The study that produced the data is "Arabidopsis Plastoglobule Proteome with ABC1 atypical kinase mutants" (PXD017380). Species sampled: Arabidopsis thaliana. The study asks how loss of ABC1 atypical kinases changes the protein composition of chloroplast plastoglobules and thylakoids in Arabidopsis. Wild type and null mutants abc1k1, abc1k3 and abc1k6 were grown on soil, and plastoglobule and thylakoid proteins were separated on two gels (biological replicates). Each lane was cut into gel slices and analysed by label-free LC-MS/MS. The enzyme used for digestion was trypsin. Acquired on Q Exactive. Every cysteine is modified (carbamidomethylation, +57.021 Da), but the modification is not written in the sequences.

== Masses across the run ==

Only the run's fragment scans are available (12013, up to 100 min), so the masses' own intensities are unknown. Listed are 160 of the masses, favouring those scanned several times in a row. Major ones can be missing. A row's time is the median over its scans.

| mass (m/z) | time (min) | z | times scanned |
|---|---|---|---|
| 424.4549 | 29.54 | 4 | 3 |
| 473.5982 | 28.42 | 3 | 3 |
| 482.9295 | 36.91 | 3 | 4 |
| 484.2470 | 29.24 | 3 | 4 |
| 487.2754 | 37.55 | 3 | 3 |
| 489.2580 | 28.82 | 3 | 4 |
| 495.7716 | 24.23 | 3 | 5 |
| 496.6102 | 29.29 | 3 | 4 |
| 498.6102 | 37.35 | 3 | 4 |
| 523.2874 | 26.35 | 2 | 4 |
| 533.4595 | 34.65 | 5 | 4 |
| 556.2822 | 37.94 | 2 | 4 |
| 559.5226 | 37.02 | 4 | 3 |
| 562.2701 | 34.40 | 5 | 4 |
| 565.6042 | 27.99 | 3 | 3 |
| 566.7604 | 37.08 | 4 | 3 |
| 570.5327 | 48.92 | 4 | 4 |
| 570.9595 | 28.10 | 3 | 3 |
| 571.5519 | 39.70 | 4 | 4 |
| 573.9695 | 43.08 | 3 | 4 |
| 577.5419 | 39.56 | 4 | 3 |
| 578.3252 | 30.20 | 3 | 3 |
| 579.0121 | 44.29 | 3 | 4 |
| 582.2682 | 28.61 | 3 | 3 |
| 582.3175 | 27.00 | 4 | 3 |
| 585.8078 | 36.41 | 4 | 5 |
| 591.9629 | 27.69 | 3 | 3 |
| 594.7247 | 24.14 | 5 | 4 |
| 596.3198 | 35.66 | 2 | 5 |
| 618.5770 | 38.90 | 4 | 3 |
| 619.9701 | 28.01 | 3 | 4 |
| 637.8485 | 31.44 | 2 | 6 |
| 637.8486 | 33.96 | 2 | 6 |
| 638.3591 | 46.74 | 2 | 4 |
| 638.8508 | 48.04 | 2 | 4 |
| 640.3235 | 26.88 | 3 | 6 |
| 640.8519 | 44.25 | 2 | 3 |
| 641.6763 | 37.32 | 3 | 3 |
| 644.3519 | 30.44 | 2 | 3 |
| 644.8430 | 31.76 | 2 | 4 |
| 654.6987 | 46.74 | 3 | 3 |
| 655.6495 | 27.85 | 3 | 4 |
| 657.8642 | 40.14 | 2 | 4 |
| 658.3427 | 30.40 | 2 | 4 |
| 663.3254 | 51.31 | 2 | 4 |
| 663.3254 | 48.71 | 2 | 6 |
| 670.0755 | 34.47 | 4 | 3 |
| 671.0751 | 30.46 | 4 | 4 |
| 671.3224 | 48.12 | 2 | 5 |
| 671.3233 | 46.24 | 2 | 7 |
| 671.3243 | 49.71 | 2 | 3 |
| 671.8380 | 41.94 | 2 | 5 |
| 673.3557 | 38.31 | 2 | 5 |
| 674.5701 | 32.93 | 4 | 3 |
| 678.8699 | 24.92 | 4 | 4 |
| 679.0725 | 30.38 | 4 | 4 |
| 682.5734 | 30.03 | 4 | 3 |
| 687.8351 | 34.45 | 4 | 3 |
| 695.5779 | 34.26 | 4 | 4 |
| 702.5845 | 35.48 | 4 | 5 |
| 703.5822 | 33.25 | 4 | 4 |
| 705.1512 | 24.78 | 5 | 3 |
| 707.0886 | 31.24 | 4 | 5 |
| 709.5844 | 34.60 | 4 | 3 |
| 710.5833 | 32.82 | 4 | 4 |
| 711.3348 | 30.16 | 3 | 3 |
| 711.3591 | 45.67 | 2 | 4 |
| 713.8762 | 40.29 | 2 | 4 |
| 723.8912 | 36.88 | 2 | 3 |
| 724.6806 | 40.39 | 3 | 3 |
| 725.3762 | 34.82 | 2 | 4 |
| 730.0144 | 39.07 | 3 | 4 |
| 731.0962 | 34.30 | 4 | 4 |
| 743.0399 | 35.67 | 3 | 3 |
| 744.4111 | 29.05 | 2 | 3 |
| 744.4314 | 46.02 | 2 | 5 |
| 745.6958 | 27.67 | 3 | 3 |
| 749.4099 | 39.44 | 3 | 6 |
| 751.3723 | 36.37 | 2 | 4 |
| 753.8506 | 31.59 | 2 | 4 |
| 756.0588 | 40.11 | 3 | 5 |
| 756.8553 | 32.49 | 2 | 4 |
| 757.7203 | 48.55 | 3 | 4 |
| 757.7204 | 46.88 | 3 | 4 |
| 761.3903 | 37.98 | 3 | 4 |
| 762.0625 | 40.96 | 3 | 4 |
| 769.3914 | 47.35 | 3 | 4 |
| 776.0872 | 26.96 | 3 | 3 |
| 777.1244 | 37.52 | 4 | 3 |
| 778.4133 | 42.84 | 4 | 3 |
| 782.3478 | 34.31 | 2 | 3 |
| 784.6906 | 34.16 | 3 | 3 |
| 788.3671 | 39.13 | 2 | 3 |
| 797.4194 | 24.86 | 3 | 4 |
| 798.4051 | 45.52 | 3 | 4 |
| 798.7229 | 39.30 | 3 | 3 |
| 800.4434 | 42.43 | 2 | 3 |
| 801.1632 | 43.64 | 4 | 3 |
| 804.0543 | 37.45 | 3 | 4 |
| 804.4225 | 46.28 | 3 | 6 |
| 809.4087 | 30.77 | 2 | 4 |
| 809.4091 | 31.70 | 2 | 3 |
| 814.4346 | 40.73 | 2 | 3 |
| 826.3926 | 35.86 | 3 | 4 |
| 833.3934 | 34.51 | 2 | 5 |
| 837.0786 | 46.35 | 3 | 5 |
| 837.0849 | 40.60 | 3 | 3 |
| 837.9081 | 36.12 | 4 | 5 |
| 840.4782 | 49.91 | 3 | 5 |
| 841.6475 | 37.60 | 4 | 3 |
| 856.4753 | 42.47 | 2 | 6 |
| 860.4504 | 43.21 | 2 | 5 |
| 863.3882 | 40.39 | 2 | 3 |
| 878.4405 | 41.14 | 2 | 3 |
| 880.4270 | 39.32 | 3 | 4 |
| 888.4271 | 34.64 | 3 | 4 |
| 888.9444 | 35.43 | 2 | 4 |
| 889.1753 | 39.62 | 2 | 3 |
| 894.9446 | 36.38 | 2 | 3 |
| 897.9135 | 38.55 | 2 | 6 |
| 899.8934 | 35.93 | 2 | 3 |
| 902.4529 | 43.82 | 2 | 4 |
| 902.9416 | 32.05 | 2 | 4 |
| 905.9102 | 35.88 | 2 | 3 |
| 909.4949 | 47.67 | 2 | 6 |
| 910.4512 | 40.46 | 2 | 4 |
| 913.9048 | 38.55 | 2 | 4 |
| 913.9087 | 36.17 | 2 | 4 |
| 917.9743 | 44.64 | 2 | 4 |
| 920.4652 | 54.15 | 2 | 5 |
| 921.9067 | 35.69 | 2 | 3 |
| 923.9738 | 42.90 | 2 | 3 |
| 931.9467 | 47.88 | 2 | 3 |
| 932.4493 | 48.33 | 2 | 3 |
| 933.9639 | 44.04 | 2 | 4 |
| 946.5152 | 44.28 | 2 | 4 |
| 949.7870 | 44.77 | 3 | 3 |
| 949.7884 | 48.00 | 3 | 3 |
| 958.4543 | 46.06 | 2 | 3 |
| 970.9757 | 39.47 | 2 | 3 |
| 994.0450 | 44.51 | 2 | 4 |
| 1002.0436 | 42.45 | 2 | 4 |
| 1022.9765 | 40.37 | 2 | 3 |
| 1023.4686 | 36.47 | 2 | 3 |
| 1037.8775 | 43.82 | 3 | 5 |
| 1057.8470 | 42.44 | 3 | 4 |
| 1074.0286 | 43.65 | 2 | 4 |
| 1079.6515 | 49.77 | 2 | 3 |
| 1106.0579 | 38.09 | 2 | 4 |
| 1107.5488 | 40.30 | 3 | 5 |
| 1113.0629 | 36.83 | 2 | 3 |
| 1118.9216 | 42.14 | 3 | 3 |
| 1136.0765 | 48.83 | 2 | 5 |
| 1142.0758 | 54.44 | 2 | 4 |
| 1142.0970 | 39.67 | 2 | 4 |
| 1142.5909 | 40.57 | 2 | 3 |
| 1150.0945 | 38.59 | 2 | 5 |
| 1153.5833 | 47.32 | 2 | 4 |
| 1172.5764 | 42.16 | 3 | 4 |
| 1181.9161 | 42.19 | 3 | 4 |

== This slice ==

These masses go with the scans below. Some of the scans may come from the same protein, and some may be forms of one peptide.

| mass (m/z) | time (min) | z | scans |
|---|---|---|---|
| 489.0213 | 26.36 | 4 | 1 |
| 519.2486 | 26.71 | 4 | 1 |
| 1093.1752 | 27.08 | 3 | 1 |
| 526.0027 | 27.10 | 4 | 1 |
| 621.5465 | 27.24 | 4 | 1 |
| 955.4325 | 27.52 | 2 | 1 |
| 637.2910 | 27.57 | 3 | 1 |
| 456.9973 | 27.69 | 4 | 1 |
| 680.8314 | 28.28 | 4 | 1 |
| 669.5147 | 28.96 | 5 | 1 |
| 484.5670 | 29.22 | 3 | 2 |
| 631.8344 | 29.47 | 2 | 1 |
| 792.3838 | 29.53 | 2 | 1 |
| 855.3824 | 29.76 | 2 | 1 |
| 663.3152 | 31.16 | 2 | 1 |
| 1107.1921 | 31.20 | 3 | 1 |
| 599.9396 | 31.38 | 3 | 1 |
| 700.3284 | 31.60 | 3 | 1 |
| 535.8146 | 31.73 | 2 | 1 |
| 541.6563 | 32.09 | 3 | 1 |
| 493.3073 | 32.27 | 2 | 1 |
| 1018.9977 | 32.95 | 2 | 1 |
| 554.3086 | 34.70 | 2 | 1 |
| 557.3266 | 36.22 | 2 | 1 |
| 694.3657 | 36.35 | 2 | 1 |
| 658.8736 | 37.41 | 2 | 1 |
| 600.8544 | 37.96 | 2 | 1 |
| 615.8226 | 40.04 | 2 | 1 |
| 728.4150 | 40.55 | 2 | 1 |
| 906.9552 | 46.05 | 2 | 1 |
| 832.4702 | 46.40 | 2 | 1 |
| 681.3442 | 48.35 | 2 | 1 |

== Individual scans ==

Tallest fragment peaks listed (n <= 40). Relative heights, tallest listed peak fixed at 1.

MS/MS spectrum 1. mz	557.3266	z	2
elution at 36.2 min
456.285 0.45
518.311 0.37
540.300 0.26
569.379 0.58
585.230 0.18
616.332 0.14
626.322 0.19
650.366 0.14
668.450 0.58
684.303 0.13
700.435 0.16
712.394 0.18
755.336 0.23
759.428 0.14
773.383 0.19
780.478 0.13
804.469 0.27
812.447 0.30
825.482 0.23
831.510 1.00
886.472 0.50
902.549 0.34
Ranked matches:
1. NPAYVLPALR (very strong)
Protein: Serine/threonine-protein kinase TOR (TOR, Q9FR53)
Annotated peaks:
831.51,y7
668.45,y6
569.38,y5
902.55,y8

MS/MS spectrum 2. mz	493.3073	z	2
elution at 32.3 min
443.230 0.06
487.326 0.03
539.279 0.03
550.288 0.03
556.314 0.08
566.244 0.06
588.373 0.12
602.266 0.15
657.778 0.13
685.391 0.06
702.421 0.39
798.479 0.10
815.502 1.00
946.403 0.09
Ranked matches:
1. AVLNTNLIK (very strong)
Protein: hypothetical protein (AT9943_LOCUS10295, A0A7G2EIX0)
Annotated peaks:
815.50,y7
702.42,y6
588.37,y5
798.48,y7-NH3
685.39,y6-NH3
487.33,y4

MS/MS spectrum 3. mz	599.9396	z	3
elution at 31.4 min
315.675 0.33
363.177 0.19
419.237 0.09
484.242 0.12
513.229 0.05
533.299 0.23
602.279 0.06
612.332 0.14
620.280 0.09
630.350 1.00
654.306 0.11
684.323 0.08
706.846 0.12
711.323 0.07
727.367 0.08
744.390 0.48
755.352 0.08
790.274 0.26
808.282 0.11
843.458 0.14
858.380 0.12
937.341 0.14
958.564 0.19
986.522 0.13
Ranked matches:
1. ASGNM(+15.99)DESFVNPGISEK (strong)
Protein: ATP-dependent zinc metalloprotease FTSH 11, chloroplastic/mitochondrial (FTSH11, Q9FGM0)
Annotated peaks:
630.35,y6
744.39,y7
315.68,y6 2+
790.27,b8-H2O
533.30,y5
612.33,y6-H2O
937.34,b9-H2O
843.46,y8
484.24,internal-PGISE
808.28,b8
727.37,y7-NH3

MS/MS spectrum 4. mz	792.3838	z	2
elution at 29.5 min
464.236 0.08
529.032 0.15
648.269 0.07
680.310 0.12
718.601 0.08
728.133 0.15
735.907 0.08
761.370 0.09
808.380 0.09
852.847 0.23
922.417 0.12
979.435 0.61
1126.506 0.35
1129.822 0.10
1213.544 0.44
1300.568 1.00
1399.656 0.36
Ranked matches:
1. IAVSSFGNQTDSTEK (very strong)
Protein: hypothetical protein (AT9943_LOCUS10295, A0A7G2EIX0)
Annotated peaks:
1300.57,y12
979.44,y9
1213.54,y11
1399.66,y13
1126.51,y10
680.31,y6
922.42,y8
808.38,y7
464.24,y4

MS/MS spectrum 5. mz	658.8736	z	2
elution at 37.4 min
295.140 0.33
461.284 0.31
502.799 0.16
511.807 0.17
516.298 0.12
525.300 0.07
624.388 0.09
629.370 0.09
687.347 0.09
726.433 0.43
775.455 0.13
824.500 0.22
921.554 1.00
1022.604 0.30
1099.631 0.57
Ranked matches:
1. FFTPSINLLHK (strong)
Protein: NAD(P)H-quinone oxidoreductase subunit 5, chloroplastic (ndhF, P56752)
Annotated peaks:
921.55,y8
295.14,b2
461.28,y8 2+
1022.60,y9
824.50,y7
511.81,y9 2+
502.80,y9-H2O 2+
624.39,y5

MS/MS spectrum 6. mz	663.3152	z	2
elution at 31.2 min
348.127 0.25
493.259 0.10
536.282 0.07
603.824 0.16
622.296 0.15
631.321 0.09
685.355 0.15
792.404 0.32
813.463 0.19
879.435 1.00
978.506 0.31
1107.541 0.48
Ranked matches:
1. AM(+15.99)EVSGIEGNFR (very strong)
Protein: Serine/threonine-protein kinase TOR (TOR, Q9FR53)
Annotated peaks:
879.44,y8
1107.54,y10
792.40,y7
978.51,y9
348.13,b3
622.30,y5
493.26,y4

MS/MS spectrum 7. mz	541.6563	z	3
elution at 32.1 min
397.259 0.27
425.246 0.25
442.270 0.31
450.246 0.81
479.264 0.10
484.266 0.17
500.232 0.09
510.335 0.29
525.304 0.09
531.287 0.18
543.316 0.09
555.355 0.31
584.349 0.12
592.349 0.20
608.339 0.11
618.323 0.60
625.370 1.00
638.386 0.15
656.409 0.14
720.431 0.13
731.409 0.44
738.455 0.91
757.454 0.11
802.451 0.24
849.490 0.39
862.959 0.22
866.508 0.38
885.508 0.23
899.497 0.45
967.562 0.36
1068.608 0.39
Ranked matches:
1. AKEIITTQIDILHK (very strong)
Protein: ATP-dependent zinc metalloprotease FTSH 5, chloroplastic (FTSH5, Q9FH02)
Annotated peaks:
625.37,y5
738.46,y6
849.49,y7-NH3
1068.61,y9
866.51,y7
967.56,y8
555.36,b5
442.27,b4
510.34,y4
397.26,y3
425.25,b4-NH3
885.51,b8
638.39,b6-H2O
656.41,b6
720.43,y6-H2O
608.34,y5-NH3
757.45,b7
479.26,internal-DILH

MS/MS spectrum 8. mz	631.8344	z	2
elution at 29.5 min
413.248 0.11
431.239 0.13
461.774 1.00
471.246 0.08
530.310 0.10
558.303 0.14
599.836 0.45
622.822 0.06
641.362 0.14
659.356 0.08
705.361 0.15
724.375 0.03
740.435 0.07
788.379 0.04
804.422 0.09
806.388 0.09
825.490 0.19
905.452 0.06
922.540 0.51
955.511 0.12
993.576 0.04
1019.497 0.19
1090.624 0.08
Ranked matches:
1. (-17.03)-QPLHVTM(+15.99)VNPK (very strong)
Protein: ATP-dependent zinc metalloprotease FTSH 11, chloroplastic/mitochondrial (FTSH11, Q9FGM0)
Annotated peaks:
599.84,p-CH4SO 2+
1019.50,b9
705.36,y6
558.30,b5
641.36,y6-CH4SO
530.31,a5
804.42,y7
806.39,b7
471.25,y8 2+
659.36,b6
740.44,y7-CH4SO
622.82,p-H2O 2+
905.45,b8
788.38,b7-H2O

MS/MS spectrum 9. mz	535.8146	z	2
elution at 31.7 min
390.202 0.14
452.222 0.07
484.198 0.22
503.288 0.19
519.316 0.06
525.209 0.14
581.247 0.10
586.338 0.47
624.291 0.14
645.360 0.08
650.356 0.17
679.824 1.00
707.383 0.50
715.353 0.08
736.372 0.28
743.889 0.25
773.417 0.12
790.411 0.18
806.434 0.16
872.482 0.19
Ranked matches:
1. VVVQEVLER (strong)
Protein: Midasin (MDN1, A0A1P8AUY4)
Annotated peaks:
872.48,y7
773.42,y6
645.36,y5

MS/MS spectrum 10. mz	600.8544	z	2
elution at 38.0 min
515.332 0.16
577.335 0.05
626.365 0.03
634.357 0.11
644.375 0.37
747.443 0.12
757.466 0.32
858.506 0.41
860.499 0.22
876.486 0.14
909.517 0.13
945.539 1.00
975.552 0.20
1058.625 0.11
Ranked matches:
1. AAISTLEVLAGR (very strong)
Protein: hypothetical protein (AT9943_LOCUS10295, A0A7G2EIX0)
Annotated peaks:
945.54,y9
858.51,y8
644.38,y6
757.47,y7
515.33,y5
1058.63,y10
626.37,y6-H2O

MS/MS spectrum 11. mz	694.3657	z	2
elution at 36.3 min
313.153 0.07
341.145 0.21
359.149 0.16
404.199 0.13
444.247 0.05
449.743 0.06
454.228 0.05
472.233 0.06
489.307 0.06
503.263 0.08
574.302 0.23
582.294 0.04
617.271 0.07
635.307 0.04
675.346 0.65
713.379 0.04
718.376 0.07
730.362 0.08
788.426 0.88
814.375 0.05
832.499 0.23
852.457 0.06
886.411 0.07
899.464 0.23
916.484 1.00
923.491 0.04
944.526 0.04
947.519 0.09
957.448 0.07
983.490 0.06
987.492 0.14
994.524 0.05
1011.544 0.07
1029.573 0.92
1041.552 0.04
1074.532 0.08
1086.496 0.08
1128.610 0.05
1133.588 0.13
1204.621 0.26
Ranked matches:
1. DGSVLQLTAVDNR (very strong)
Protein: ATP-dependent zinc metalloprotease FTSH 5, chloroplastic (FTSH5, Q9FH02)
Annotated peaks:
916.48,y8
1029.57,y9
788.43,y7
675.35,y6
574.30,y5
899.46,y8-NH3
341.15,b4-H2O
359.15,b4
503.26,y4
1011.54,y9-H2O
472.23,b5
449.74,y8-H2O 2+
454.23,b5-H2O
444.25,a5
582.29,b6-H2O
713.38,b7

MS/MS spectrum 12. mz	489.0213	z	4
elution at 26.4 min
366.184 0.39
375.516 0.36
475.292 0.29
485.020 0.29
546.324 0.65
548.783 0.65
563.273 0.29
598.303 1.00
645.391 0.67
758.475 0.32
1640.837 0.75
Ranked matches:
1. KLTAYHESGHAIVALNTK (strong)
Protein: ATP-dependent zinc metalloprotease FTSH 11, chloroplastic/mitochondrial (FTSH11, Q9FGM0)
Annotated peaks:
598.30,b11 2+
645.39,y6
546.32,y5
375.52,b10 3+
758.48,y7
475.29,y4

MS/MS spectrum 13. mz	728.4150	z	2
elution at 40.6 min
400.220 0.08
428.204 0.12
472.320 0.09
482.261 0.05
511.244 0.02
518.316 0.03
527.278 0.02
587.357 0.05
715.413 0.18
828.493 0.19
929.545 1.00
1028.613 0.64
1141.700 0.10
Ranked matches:
1. AENLVTIQDAILR (very strong)
Protein: hypothetical protein (AT9943_LOCUS10295, A0A7G2EIX0)
Annotated peaks:
929.55,y8
1028.61,y9
828.49,y7
715.41,y6
1141.70,y10
472.32,y4
587.36,y5
527.28,b5

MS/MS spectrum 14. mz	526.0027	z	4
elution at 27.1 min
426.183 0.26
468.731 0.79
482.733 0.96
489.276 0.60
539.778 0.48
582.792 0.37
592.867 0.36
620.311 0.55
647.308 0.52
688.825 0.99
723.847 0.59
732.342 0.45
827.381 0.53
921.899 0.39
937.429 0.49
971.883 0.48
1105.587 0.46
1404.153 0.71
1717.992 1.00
Ranked matches:
1. LEDRPSEHLSETSMNVEK (strong)
Protein: AT-rich interactive domain-containing protein 3 (ARID3, Q940Y3)
Annotated peaks:
688.83,b12-H2O 2+
482.73,b8 2+
489.28,y4
620.31,y5
827.38,b7
647.31,b11 2+
937.43,y8
732.34,b13-H2O 2+
582.79,b10 2+

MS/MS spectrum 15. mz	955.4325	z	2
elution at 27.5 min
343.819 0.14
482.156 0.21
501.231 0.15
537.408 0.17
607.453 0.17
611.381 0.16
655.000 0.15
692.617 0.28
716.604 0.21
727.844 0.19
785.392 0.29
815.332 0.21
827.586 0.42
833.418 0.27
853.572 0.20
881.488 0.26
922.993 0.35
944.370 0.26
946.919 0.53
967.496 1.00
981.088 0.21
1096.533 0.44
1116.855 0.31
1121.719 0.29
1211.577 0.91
Ranked matches:
1. (-17.03)-QDDTGAKDEPQQLDNPR (weak)
Protein: Sister chromatid cohesion protein PDS5 homolog C (PDS5C, Q8GUP3), if the peptide is right
Annotated peaks:
967.50,y8
1211.58,y10
946.92,p-NH3 2+
1096.53,y9
482.16,b5-H2O

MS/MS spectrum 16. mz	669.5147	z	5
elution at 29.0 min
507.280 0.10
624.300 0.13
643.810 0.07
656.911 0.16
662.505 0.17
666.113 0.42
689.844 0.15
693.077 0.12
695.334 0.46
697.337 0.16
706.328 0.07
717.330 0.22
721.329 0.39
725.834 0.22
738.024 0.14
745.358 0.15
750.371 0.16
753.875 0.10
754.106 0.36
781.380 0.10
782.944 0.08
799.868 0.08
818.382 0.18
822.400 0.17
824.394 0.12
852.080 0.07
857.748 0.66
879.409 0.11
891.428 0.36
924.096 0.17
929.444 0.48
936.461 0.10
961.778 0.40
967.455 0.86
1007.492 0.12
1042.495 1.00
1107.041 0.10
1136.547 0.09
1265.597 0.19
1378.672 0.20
Ranked matches:
1. NTDLNNTTEEKPDVEHQIEEKENESSSVK (very strong)
Protein: Sister chromatid cohesion protein PDS5 homolog C (PDS5C, Q8GUP3)
Annotated peaks:
1042.50,y18 2+
967.46,y25 3+
857.75,y22 3+
929.44,y24 3+
695.33,y18 3+
666.11,p-NH3 5+
891.43,y23 3+
1378.67,y12
1265.60,y11
822.40,y14 2+
750.37,y7
745.36,y13-NH3 2+
689.84,y12 2+
738.02,y19 3+
624.30,y11-H2O 2+
1007.49,y9
879.41,y8
936.46,y16 2+
507.28,y5
753.88,y13 2+
1136.55,y10

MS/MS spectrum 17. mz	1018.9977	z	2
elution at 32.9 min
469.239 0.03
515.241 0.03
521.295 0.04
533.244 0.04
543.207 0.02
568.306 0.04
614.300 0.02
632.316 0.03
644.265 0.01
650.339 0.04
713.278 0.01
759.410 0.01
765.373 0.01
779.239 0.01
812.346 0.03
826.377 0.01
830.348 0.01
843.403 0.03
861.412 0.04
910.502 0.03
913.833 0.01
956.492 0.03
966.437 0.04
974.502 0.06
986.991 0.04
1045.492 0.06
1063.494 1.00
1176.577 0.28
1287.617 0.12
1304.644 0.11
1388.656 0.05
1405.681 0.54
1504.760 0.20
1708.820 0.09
Ranked matches:
1. GSALGM(+15.99)VTQLPSNDETSVSK (very strong)
Protein: ATP-dependent zinc metalloprotease FTSH 11, chloroplastic/mitochondrial (FTSH11, Q9FGM0)
Annotated peaks:
1063.49,y10
1405.68,y13
1176.58,y11
1504.76,y14
1287.62,y12-NH3
1304.64,y12
1708.82,y16
1045.49,y10-H2O
974.50,b10
1388.66,y13-NH3
521.30,y5
533.24,b6
861.41,b9
966.44,y9
650.34,y6
956.49,b10-H2O
632.32,b7
843.40,b9-H2O
469.24,b6-CH4SO
910.50,b10-CH4SO
614.30,b7-H2O
543.21,internal-PSNDE
765.37,y7

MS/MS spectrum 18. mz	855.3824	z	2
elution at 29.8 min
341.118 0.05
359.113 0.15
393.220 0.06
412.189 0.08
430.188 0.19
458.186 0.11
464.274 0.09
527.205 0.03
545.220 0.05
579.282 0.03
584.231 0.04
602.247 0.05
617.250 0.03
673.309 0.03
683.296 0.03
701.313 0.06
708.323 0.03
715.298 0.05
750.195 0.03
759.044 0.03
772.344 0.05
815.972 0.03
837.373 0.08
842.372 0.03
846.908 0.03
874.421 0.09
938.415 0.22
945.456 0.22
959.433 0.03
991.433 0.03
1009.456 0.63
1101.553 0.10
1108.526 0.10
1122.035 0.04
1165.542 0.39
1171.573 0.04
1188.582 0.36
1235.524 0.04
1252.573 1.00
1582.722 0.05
Ranked matches:
1. ADDGVSGVATEEDAVM(+15.99)K (very strong)
Protein: DEK domain-containing chromatin-associated protein 4 (DEK4, F4K4Y5)
Annotated peaks:
1252.57,y12
1009.46,y9
1165.54,y11
1188.58,y12-CH4SO
945.46,y9-CH4SO
938.42,y8
359.11,b4
458.19,b5
1108.53,y10
874.42,y8-CH4SO
837.37,y7
701.31,b8
393.22,y3
602.25,b7
545.22,b6
772.34,b9
1235.52,y12-NH3
584.23,b7-H2O
708.32,y6
579.28,y5
683.30,b8-H2O
991.43,y9-H2O
527.21,b6-H2O

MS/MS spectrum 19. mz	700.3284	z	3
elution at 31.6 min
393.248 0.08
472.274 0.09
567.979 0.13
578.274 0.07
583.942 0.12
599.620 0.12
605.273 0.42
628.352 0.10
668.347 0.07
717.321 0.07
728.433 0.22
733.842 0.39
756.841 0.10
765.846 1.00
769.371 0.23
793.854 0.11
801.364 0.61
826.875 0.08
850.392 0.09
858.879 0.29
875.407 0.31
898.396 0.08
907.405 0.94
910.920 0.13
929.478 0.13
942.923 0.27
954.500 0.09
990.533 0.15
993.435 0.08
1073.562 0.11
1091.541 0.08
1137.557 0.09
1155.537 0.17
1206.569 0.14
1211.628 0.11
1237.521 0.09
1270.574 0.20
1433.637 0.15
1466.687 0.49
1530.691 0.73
Ranked matches:
1. ITAPDAPYDDDQM(+15.99)KEVFK (very strong)
Protein: Sister chromatid cohesion protein PDS5 homolog C (PDS5C, Q8GUP3)
Annotated peaks:
765.85,y12 2+
907.41,y15 2+
1530.69,y12
801.36,y13 2+
1466.69,y12-CH4SO
605.27,y15 3+
733.84,y12-CH4SO 2+
875.41,y15-CH4SO 2+
858.88,y14 2+
942.92,y16 2+
1270.57,y10
1155.54,y9
1433.64,y11
1206.57,y10-CH4SO
910.92,y16-CH4SO 2+
756.84,y12-H2O 2+
898.40,y15-H2O 2+
993.44,y17 2+
393.25,y3
826.88,y14-CH4SO 2+
1091.54,y9-CH4SO
717.32,y11 2+
578.27,y9 2+

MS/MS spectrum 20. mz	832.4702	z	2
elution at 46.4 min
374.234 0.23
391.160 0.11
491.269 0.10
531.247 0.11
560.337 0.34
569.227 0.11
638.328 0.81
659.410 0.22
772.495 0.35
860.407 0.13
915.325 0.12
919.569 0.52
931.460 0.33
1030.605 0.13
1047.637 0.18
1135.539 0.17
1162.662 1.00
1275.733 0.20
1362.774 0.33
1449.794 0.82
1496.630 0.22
Ranked matches:
1. TLSSLDQFLVSVGAVK (very strong)
Protein: hypothetical protein (AT9943_LOCUS9770, A0A7G2EEM9)
Annotated peaks:
1162.66,y11
1449.79,y14
919.57,y9
772.50,y8
560.34,y6
1362.77,y13
374.23,y4
659.41,y7
1275.73,y12
1047.64,y10
1030.61,y10-NH3
391.16,internal-DQF

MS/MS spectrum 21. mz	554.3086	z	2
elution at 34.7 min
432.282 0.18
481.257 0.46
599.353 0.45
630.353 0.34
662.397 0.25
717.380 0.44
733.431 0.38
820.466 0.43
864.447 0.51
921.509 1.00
Ranked matches:
1. SVTSAMVALTK (very strong)
Protein: hypothetical protein (AT9943_LOCUS10295, A0A7G2EIX0)
Annotated peaks:
921.51,y9
820.47,y8
733.43,y7
662.40,y6
432.28,y4

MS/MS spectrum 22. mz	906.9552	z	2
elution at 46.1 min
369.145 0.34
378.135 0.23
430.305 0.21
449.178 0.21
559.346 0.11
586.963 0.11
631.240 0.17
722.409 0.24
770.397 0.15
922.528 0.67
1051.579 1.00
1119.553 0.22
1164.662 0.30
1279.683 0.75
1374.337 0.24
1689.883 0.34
Ranked matches:
1. EAADFDIESIYELGLK (strong)
Protein: hypothetical protein (AT9943_LOCUS10295, A0A7G2EIX0)
Annotated peaks:
1051.58,y9
1279.68,y11
922.53,y8
369.15,b4-H2O
1164.66,y10
722.41,y6
430.31,y4
631.24,b6-H2O
559.35,y5

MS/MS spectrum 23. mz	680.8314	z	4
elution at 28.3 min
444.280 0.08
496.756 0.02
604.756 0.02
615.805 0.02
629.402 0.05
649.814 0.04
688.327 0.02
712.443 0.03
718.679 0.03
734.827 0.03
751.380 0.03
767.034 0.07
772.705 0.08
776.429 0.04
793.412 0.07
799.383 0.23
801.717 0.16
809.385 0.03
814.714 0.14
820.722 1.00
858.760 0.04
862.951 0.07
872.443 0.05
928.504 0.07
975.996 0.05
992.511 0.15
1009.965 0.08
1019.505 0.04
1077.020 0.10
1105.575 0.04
Ranked matches:
1. FLGSYDSSDKEKEELSEM(+15.99)GKPVTK (strong)
Protein: PWWP domain-containing protein 3 (PDP3, Q9FNE4)
Annotated peaks:
820.72,y22 3+
801.72,y21 3+
992.51,y9
1077.02,y19 2+
772.71,y20 3+
444.28,y4
629.40,y6
976.00,y17 2+
1019.51,y18 2+
1105.58,y10
776.43,y7
734.83,b13-H2O 2+
496.76,y9 2+

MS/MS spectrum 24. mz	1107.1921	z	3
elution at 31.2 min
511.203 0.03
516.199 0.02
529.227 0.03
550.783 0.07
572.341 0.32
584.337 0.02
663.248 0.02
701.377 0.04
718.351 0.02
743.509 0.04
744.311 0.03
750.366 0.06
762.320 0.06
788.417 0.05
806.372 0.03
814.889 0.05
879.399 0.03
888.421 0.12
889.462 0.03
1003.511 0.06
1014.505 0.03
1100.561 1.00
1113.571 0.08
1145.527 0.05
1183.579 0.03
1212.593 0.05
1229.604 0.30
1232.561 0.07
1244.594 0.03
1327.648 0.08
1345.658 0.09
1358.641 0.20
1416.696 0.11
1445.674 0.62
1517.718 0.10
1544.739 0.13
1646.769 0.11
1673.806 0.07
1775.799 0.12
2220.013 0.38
Ranked matches:
1. ESSTEEVKPSASIATEEVSEEPNTSEPQVTK (very strong)
Protein: Sister chromatid cohesion protein PDS5 homolog C (PDS5C, Q8GUP3)
Annotated peaks:
1100.56,y10
1445.67,y13
2220.01,b21
572.34,y5
1229.60,y11
1358.64,y12
1544.74,y14
888.42,b17 2+
1775.80,b17
1646.77,b16
1416.70,b14
1517.72,b15
1345.66,b13
1327.65,b13-H2O
1673.81,y15
550.78,y10 2+
1232.56,b12
1003.51,y9
750.37,b15-H2O 2+
762.32,b7
1145.53,b11
1212.59,y11-NH3
814.89,b16-H2O 2+
788.42,y7
701.38,y6
889.46,y8
879.40,b17-H2O 2+
744.31,b7-H2O
529.23,internal-PNTSE
663.25,b6
516.20,b5-H2O

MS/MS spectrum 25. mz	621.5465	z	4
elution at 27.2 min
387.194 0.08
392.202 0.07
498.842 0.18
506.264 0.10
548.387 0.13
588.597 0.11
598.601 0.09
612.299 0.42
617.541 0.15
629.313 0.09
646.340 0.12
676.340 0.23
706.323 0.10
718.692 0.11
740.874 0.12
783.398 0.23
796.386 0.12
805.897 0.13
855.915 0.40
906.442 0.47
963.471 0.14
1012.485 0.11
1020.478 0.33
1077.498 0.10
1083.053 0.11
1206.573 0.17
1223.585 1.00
Relative to scan 16, this peptide measures about 860.38 Da lighter. Moved by the same mass, divided by the ion's charge: scan 16's y14 2+ to 392.20 (y6 2+ here), y16 2+ to 506.26 (y8 2+ here), y18 2+ to 612.30 (y10 2+ here).
Ranked matches:
1. NTDLNNTTEEKPDVEHQIEEK (very strong)
Protein: Sister chromatid cohesion protein PDS5 homolog C (PDS5C, Q8GUP3)
Annotated peaks:
1223.59,y10
906.44,y15 2+
612.30,y10 2+
855.92,y14 2+
1020.48,y17 2+
783.40,y6
676.34,y11 2+
1206.57,y10-NH3
963.47,y16 2+
740.87,y12 2+
646.34,y5
796.39,y13-H2O 2+
506.26,y8 2+
629.31,y5-NH3
387.19,y3-H2O
392.20,y6 2+

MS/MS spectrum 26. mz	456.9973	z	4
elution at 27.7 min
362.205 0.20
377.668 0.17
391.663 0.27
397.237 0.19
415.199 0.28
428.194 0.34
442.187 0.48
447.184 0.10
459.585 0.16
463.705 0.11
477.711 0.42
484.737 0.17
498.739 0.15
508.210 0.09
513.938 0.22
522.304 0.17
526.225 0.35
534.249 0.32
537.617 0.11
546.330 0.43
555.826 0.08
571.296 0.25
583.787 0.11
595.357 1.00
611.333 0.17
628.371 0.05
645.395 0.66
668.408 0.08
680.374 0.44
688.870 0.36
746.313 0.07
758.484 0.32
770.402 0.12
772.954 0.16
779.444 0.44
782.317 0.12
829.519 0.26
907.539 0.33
Compared with scan 12, this peptide measures about 128.10 Da lighter. The peaks in common include scan 12's y5, y6 and y7. Moved by the same mass, divided by the ion's charge: that scan's b11 2+ to 534.25 (b10 2+ here).
Ranked matches:
1. LTAYHESGHAIVALNTK (very strong)
Protein: ATP-dependent zinc metalloprotease FTSH 11, chloroplastic/mitochondrial (FTSH11, Q9FGM0)
Annotated peaks:
645.40,y6
546.33,y5
688.87,y13 2+
758.48,y7
534.25,b10 2+
829.52,y8
571.30,y16 3+
513.94,y14 3+
362.21,y3
611.33,y12-H2O 2+
459.59,y13 3+
498.74,b9 2+
770.40,y14 2+
537.62,y15 3+
555.83,y11 2+
628.37,y6-NH3

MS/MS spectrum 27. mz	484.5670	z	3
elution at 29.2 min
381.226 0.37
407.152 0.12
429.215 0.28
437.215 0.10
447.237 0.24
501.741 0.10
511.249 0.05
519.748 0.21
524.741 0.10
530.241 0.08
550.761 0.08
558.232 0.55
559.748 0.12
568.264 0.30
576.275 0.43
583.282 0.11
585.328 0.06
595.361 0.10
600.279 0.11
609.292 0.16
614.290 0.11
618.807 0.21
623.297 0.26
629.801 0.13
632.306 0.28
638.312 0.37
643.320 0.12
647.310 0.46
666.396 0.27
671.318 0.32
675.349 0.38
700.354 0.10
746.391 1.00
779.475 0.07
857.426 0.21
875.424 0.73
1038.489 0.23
Ranked matches:
1. EAVNYEAVEHYK (very strong)
Protein: hypothetical protein (AT9943_LOCUS10295, A0A7G2EIX0)
Annotated peaks:
746.39,y6
875.42,y7
576.28,y4
675.35,y5
568.26,y9-NH3 2+
429.22,y7-H2O 2+
447.24,y3
1038.49,y8
857.43,y7-H2O
519.75,y8 2+
437.22,internal-AVEH

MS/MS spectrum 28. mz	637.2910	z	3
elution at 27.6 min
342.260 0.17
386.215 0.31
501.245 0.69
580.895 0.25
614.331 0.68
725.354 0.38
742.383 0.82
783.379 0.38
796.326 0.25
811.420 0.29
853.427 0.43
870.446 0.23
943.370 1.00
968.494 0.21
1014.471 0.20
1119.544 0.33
Ranked matches:
1. (-17.03)-QDDTGAKDEPQQLDNPR (strong)
Protein: Sister chromatid cohesion protein PDS5 homolog C (PDS5C, Q8GUP3)
Annotated peaks:
943.37,b9
742.38,y6
501.25,y4
614.33,y5
853.43,y7-NH3
725.35,y6-NH3
386.22,y3
796.33,b8-H2O
870.45,y7

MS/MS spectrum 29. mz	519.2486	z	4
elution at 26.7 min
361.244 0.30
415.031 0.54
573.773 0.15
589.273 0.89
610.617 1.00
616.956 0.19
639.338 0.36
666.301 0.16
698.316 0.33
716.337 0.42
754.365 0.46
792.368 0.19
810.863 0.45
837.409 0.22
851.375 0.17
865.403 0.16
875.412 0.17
Ranked matches:
1. NIQVSHSVGNHM(+15.99)DYDTLK (weak)
Protein: Putative ion channel POLLUX-like 1 (At5g02940, Q8VZM7), if the peptide is right
Annotated peaks:
754.37,y6
639.34,y5
698.32,y12 2+
361.24,y3
851.38,y15-NH3 2+

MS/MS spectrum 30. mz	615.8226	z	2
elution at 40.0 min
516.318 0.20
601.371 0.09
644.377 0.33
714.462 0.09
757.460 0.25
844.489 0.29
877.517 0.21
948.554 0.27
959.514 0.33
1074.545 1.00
Ranked matches:
1. GVDDSLQDILR (very strong)
Protein: Serine/threonine-protein kinase TOR (TOR, Q9FR53)
Annotated peaks:
1074.55,y9
644.38,y5
959.51,y8
844.49,y7
757.46,y6
516.32,y4

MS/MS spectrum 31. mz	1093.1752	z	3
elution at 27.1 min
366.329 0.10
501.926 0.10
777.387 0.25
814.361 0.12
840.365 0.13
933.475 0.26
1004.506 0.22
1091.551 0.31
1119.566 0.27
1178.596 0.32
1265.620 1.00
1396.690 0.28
Ranked matches:
1. ELHQGSQQGTSSSGNQGSEISSSAGVSNNSLSR (weak)
Protein: ERAD-associated E3 ubiquitin-protein ligase HRD1A (HRD1A, Q9LW77), if the peptide is right
Annotated peaks:
1265.62,y13
1178.60,y12
1091.55,y11
933.48,y9
777.39,y7
1004.51,y10

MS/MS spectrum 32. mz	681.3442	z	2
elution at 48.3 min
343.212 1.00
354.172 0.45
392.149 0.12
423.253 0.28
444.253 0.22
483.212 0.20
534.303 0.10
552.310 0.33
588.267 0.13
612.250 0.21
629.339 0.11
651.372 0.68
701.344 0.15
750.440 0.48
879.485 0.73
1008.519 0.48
Ranked matches:
1. (-17.03)-QELEEVVEYLK (strong)
Protein: ATP-dependent zinc metalloprotease FTSH 11, chloroplastic/mitochondrial (FTSH11, Q9FGM0)
Annotated peaks:
879.49,y7
651.37,y5
750.44,y6
1008.52,y8
354.17,b3
552.31,y4
423.25,y3
612.25,b5
483.21,b4

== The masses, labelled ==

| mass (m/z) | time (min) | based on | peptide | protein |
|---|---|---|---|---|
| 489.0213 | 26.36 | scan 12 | KLTAYHESGHAIVALNTK | FTSH11 |
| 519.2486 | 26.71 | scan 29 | NIQVSHSVGNHM(+15.99)DYDTLK (uncertain) | At5g02940, if the peptide is right |
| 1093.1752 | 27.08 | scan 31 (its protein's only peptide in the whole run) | ELHQGSQQGTSSSGNQGSEISSSAGVSNNSLSR (uncertain) | HRD1A, if the peptide is right (rests on one peptide) |
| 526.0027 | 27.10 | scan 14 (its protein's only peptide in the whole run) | LEDRPSEHLSETSMNVEK | ARID3 (rests on one peptide) |
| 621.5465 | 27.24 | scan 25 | NTDLNNTTEEKPDVEHQIEEK | PDS5C |
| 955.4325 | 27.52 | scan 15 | (-17.03)-QDDTGAKDEPQQLDNPR (uncertain) | PDS5C, if the peptide is right |
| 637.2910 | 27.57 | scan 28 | (-17.03)-QDDTGAKDEPQQLDNPR | PDS5C |
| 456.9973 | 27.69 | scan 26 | LTAYHESGHAIVALNTK | FTSH11 |
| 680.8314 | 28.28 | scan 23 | FLGSYDSSDKEKEELSEM(+15.99)GKPVTK | PDP3 |
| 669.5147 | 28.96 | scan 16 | NTDLNNTTEEKPDVEHQIEEKENESSSVK | PDS5C |
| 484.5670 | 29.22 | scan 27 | EAVNYEAVEHYK | hypothetical protein (A0A7G2EIX0) |
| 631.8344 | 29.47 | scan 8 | (-17.03)-QPLHVTM(+15.99)VNPK | FTSH11 |
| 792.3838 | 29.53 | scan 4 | IAVSSFGNQTDSTEK | hypothetical protein (A0A7G2EIX0) |
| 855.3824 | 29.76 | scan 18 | ADDGVSGVATEEDAVM(+15.99)K | DEK4 |
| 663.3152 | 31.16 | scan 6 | AM(+15.99)EVSGIEGNFR | TOR |
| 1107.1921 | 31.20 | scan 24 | ESSTEEVKPSASIATEEVSEEPNTSEPQVTK | PDS5C |
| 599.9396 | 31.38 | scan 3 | ASGNM(+15.99)DESFVNPGISEK | FTSH11 |
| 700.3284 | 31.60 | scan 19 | ITAPDAPYDDDQM(+15.99)KEVFK | PDS5C |
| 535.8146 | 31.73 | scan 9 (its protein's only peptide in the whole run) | VVVQEVLER | MDN1 (rests on one peptide) |
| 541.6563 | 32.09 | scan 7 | AKEIITTQIDILHK | FTSH5 |
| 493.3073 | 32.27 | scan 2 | AVLNTNLIK | hypothetical protein (A0A7G2EIX0) |
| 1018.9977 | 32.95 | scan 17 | GSALGM(+15.99)VTQLPSNDETSVSK | FTSH11 |
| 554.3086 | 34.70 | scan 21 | SVTSAMVALTK | hypothetical protein (A0A7G2EIX0) |
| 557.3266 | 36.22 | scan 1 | NPAYVLPALR | TOR |
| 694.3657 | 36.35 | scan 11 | DGSVLQLTAVDNR | FTSH5 |
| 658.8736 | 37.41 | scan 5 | FFTPSINLLHK | ndhF |
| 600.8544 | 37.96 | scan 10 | AAISTLEVLAGR | hypothetical protein (A0A7G2EIX0) |
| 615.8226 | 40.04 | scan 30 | GVDDSLQDILR | TOR |
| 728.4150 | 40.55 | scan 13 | AENLVTIQDAILR | hypothetical protein (A0A7G2EIX0) |
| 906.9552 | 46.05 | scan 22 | EAADFDIESIYELGLK | hypothetical protein (A0A7G2EIX0) |
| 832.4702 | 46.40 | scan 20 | TLSSLDQFLVSVGAVK | hypothetical protein (A0A7G2EEM9) |
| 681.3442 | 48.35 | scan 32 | (-17.03)-QELEEVVEYLK | FTSH11 |

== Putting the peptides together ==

- Scans 1, 6 and 30: 3 peptides of Serine/threonine-protein kinase TOR (TOR, Q9FR53). These scans cover residues 643-652, 1800-1810 and 2295-2306 of its 2481 residues.
- Scans 2, 4, 10, 13, 21, 22 and 27: 7 peptides of hypothetical protein (AT9943_LOCUS10295, A0A7G2EIX0). These scans cover residues 192-203, 1116-1131, 1346-1354, 1582-1594, 1658-1672, 2779-2790 and 3006-3016 of its 3277 residues.
- Scans 3, 8, 12, 17, 26 and 32: 6 peptides of ATP-dependent zinc metalloprotease FTSH 11, chloroplastic/mitochondrial (FTSH11, Q9FGM0). These scans cover residues 263-290, 372-382, 615-632 and 646-665 of its 806 residues.
- Scans 7 and 11: 2 peptides of ATP-dependent zinc metalloprotease FTSH 5, chloroplastic (FTSH5, Q9FH02). These scans cover residues 146-158 and 661-674 of its 704 residues.
- Scans 16, 19, 24, 25 and 28: 5 peptides of Sister chromatid cohesion protein PDS5 homolog C (PDS5C, Q8GUP3). These scans cover residues 89-106, 325-370 and 459-489 of its 873 residues. Scan 15 may belong here too.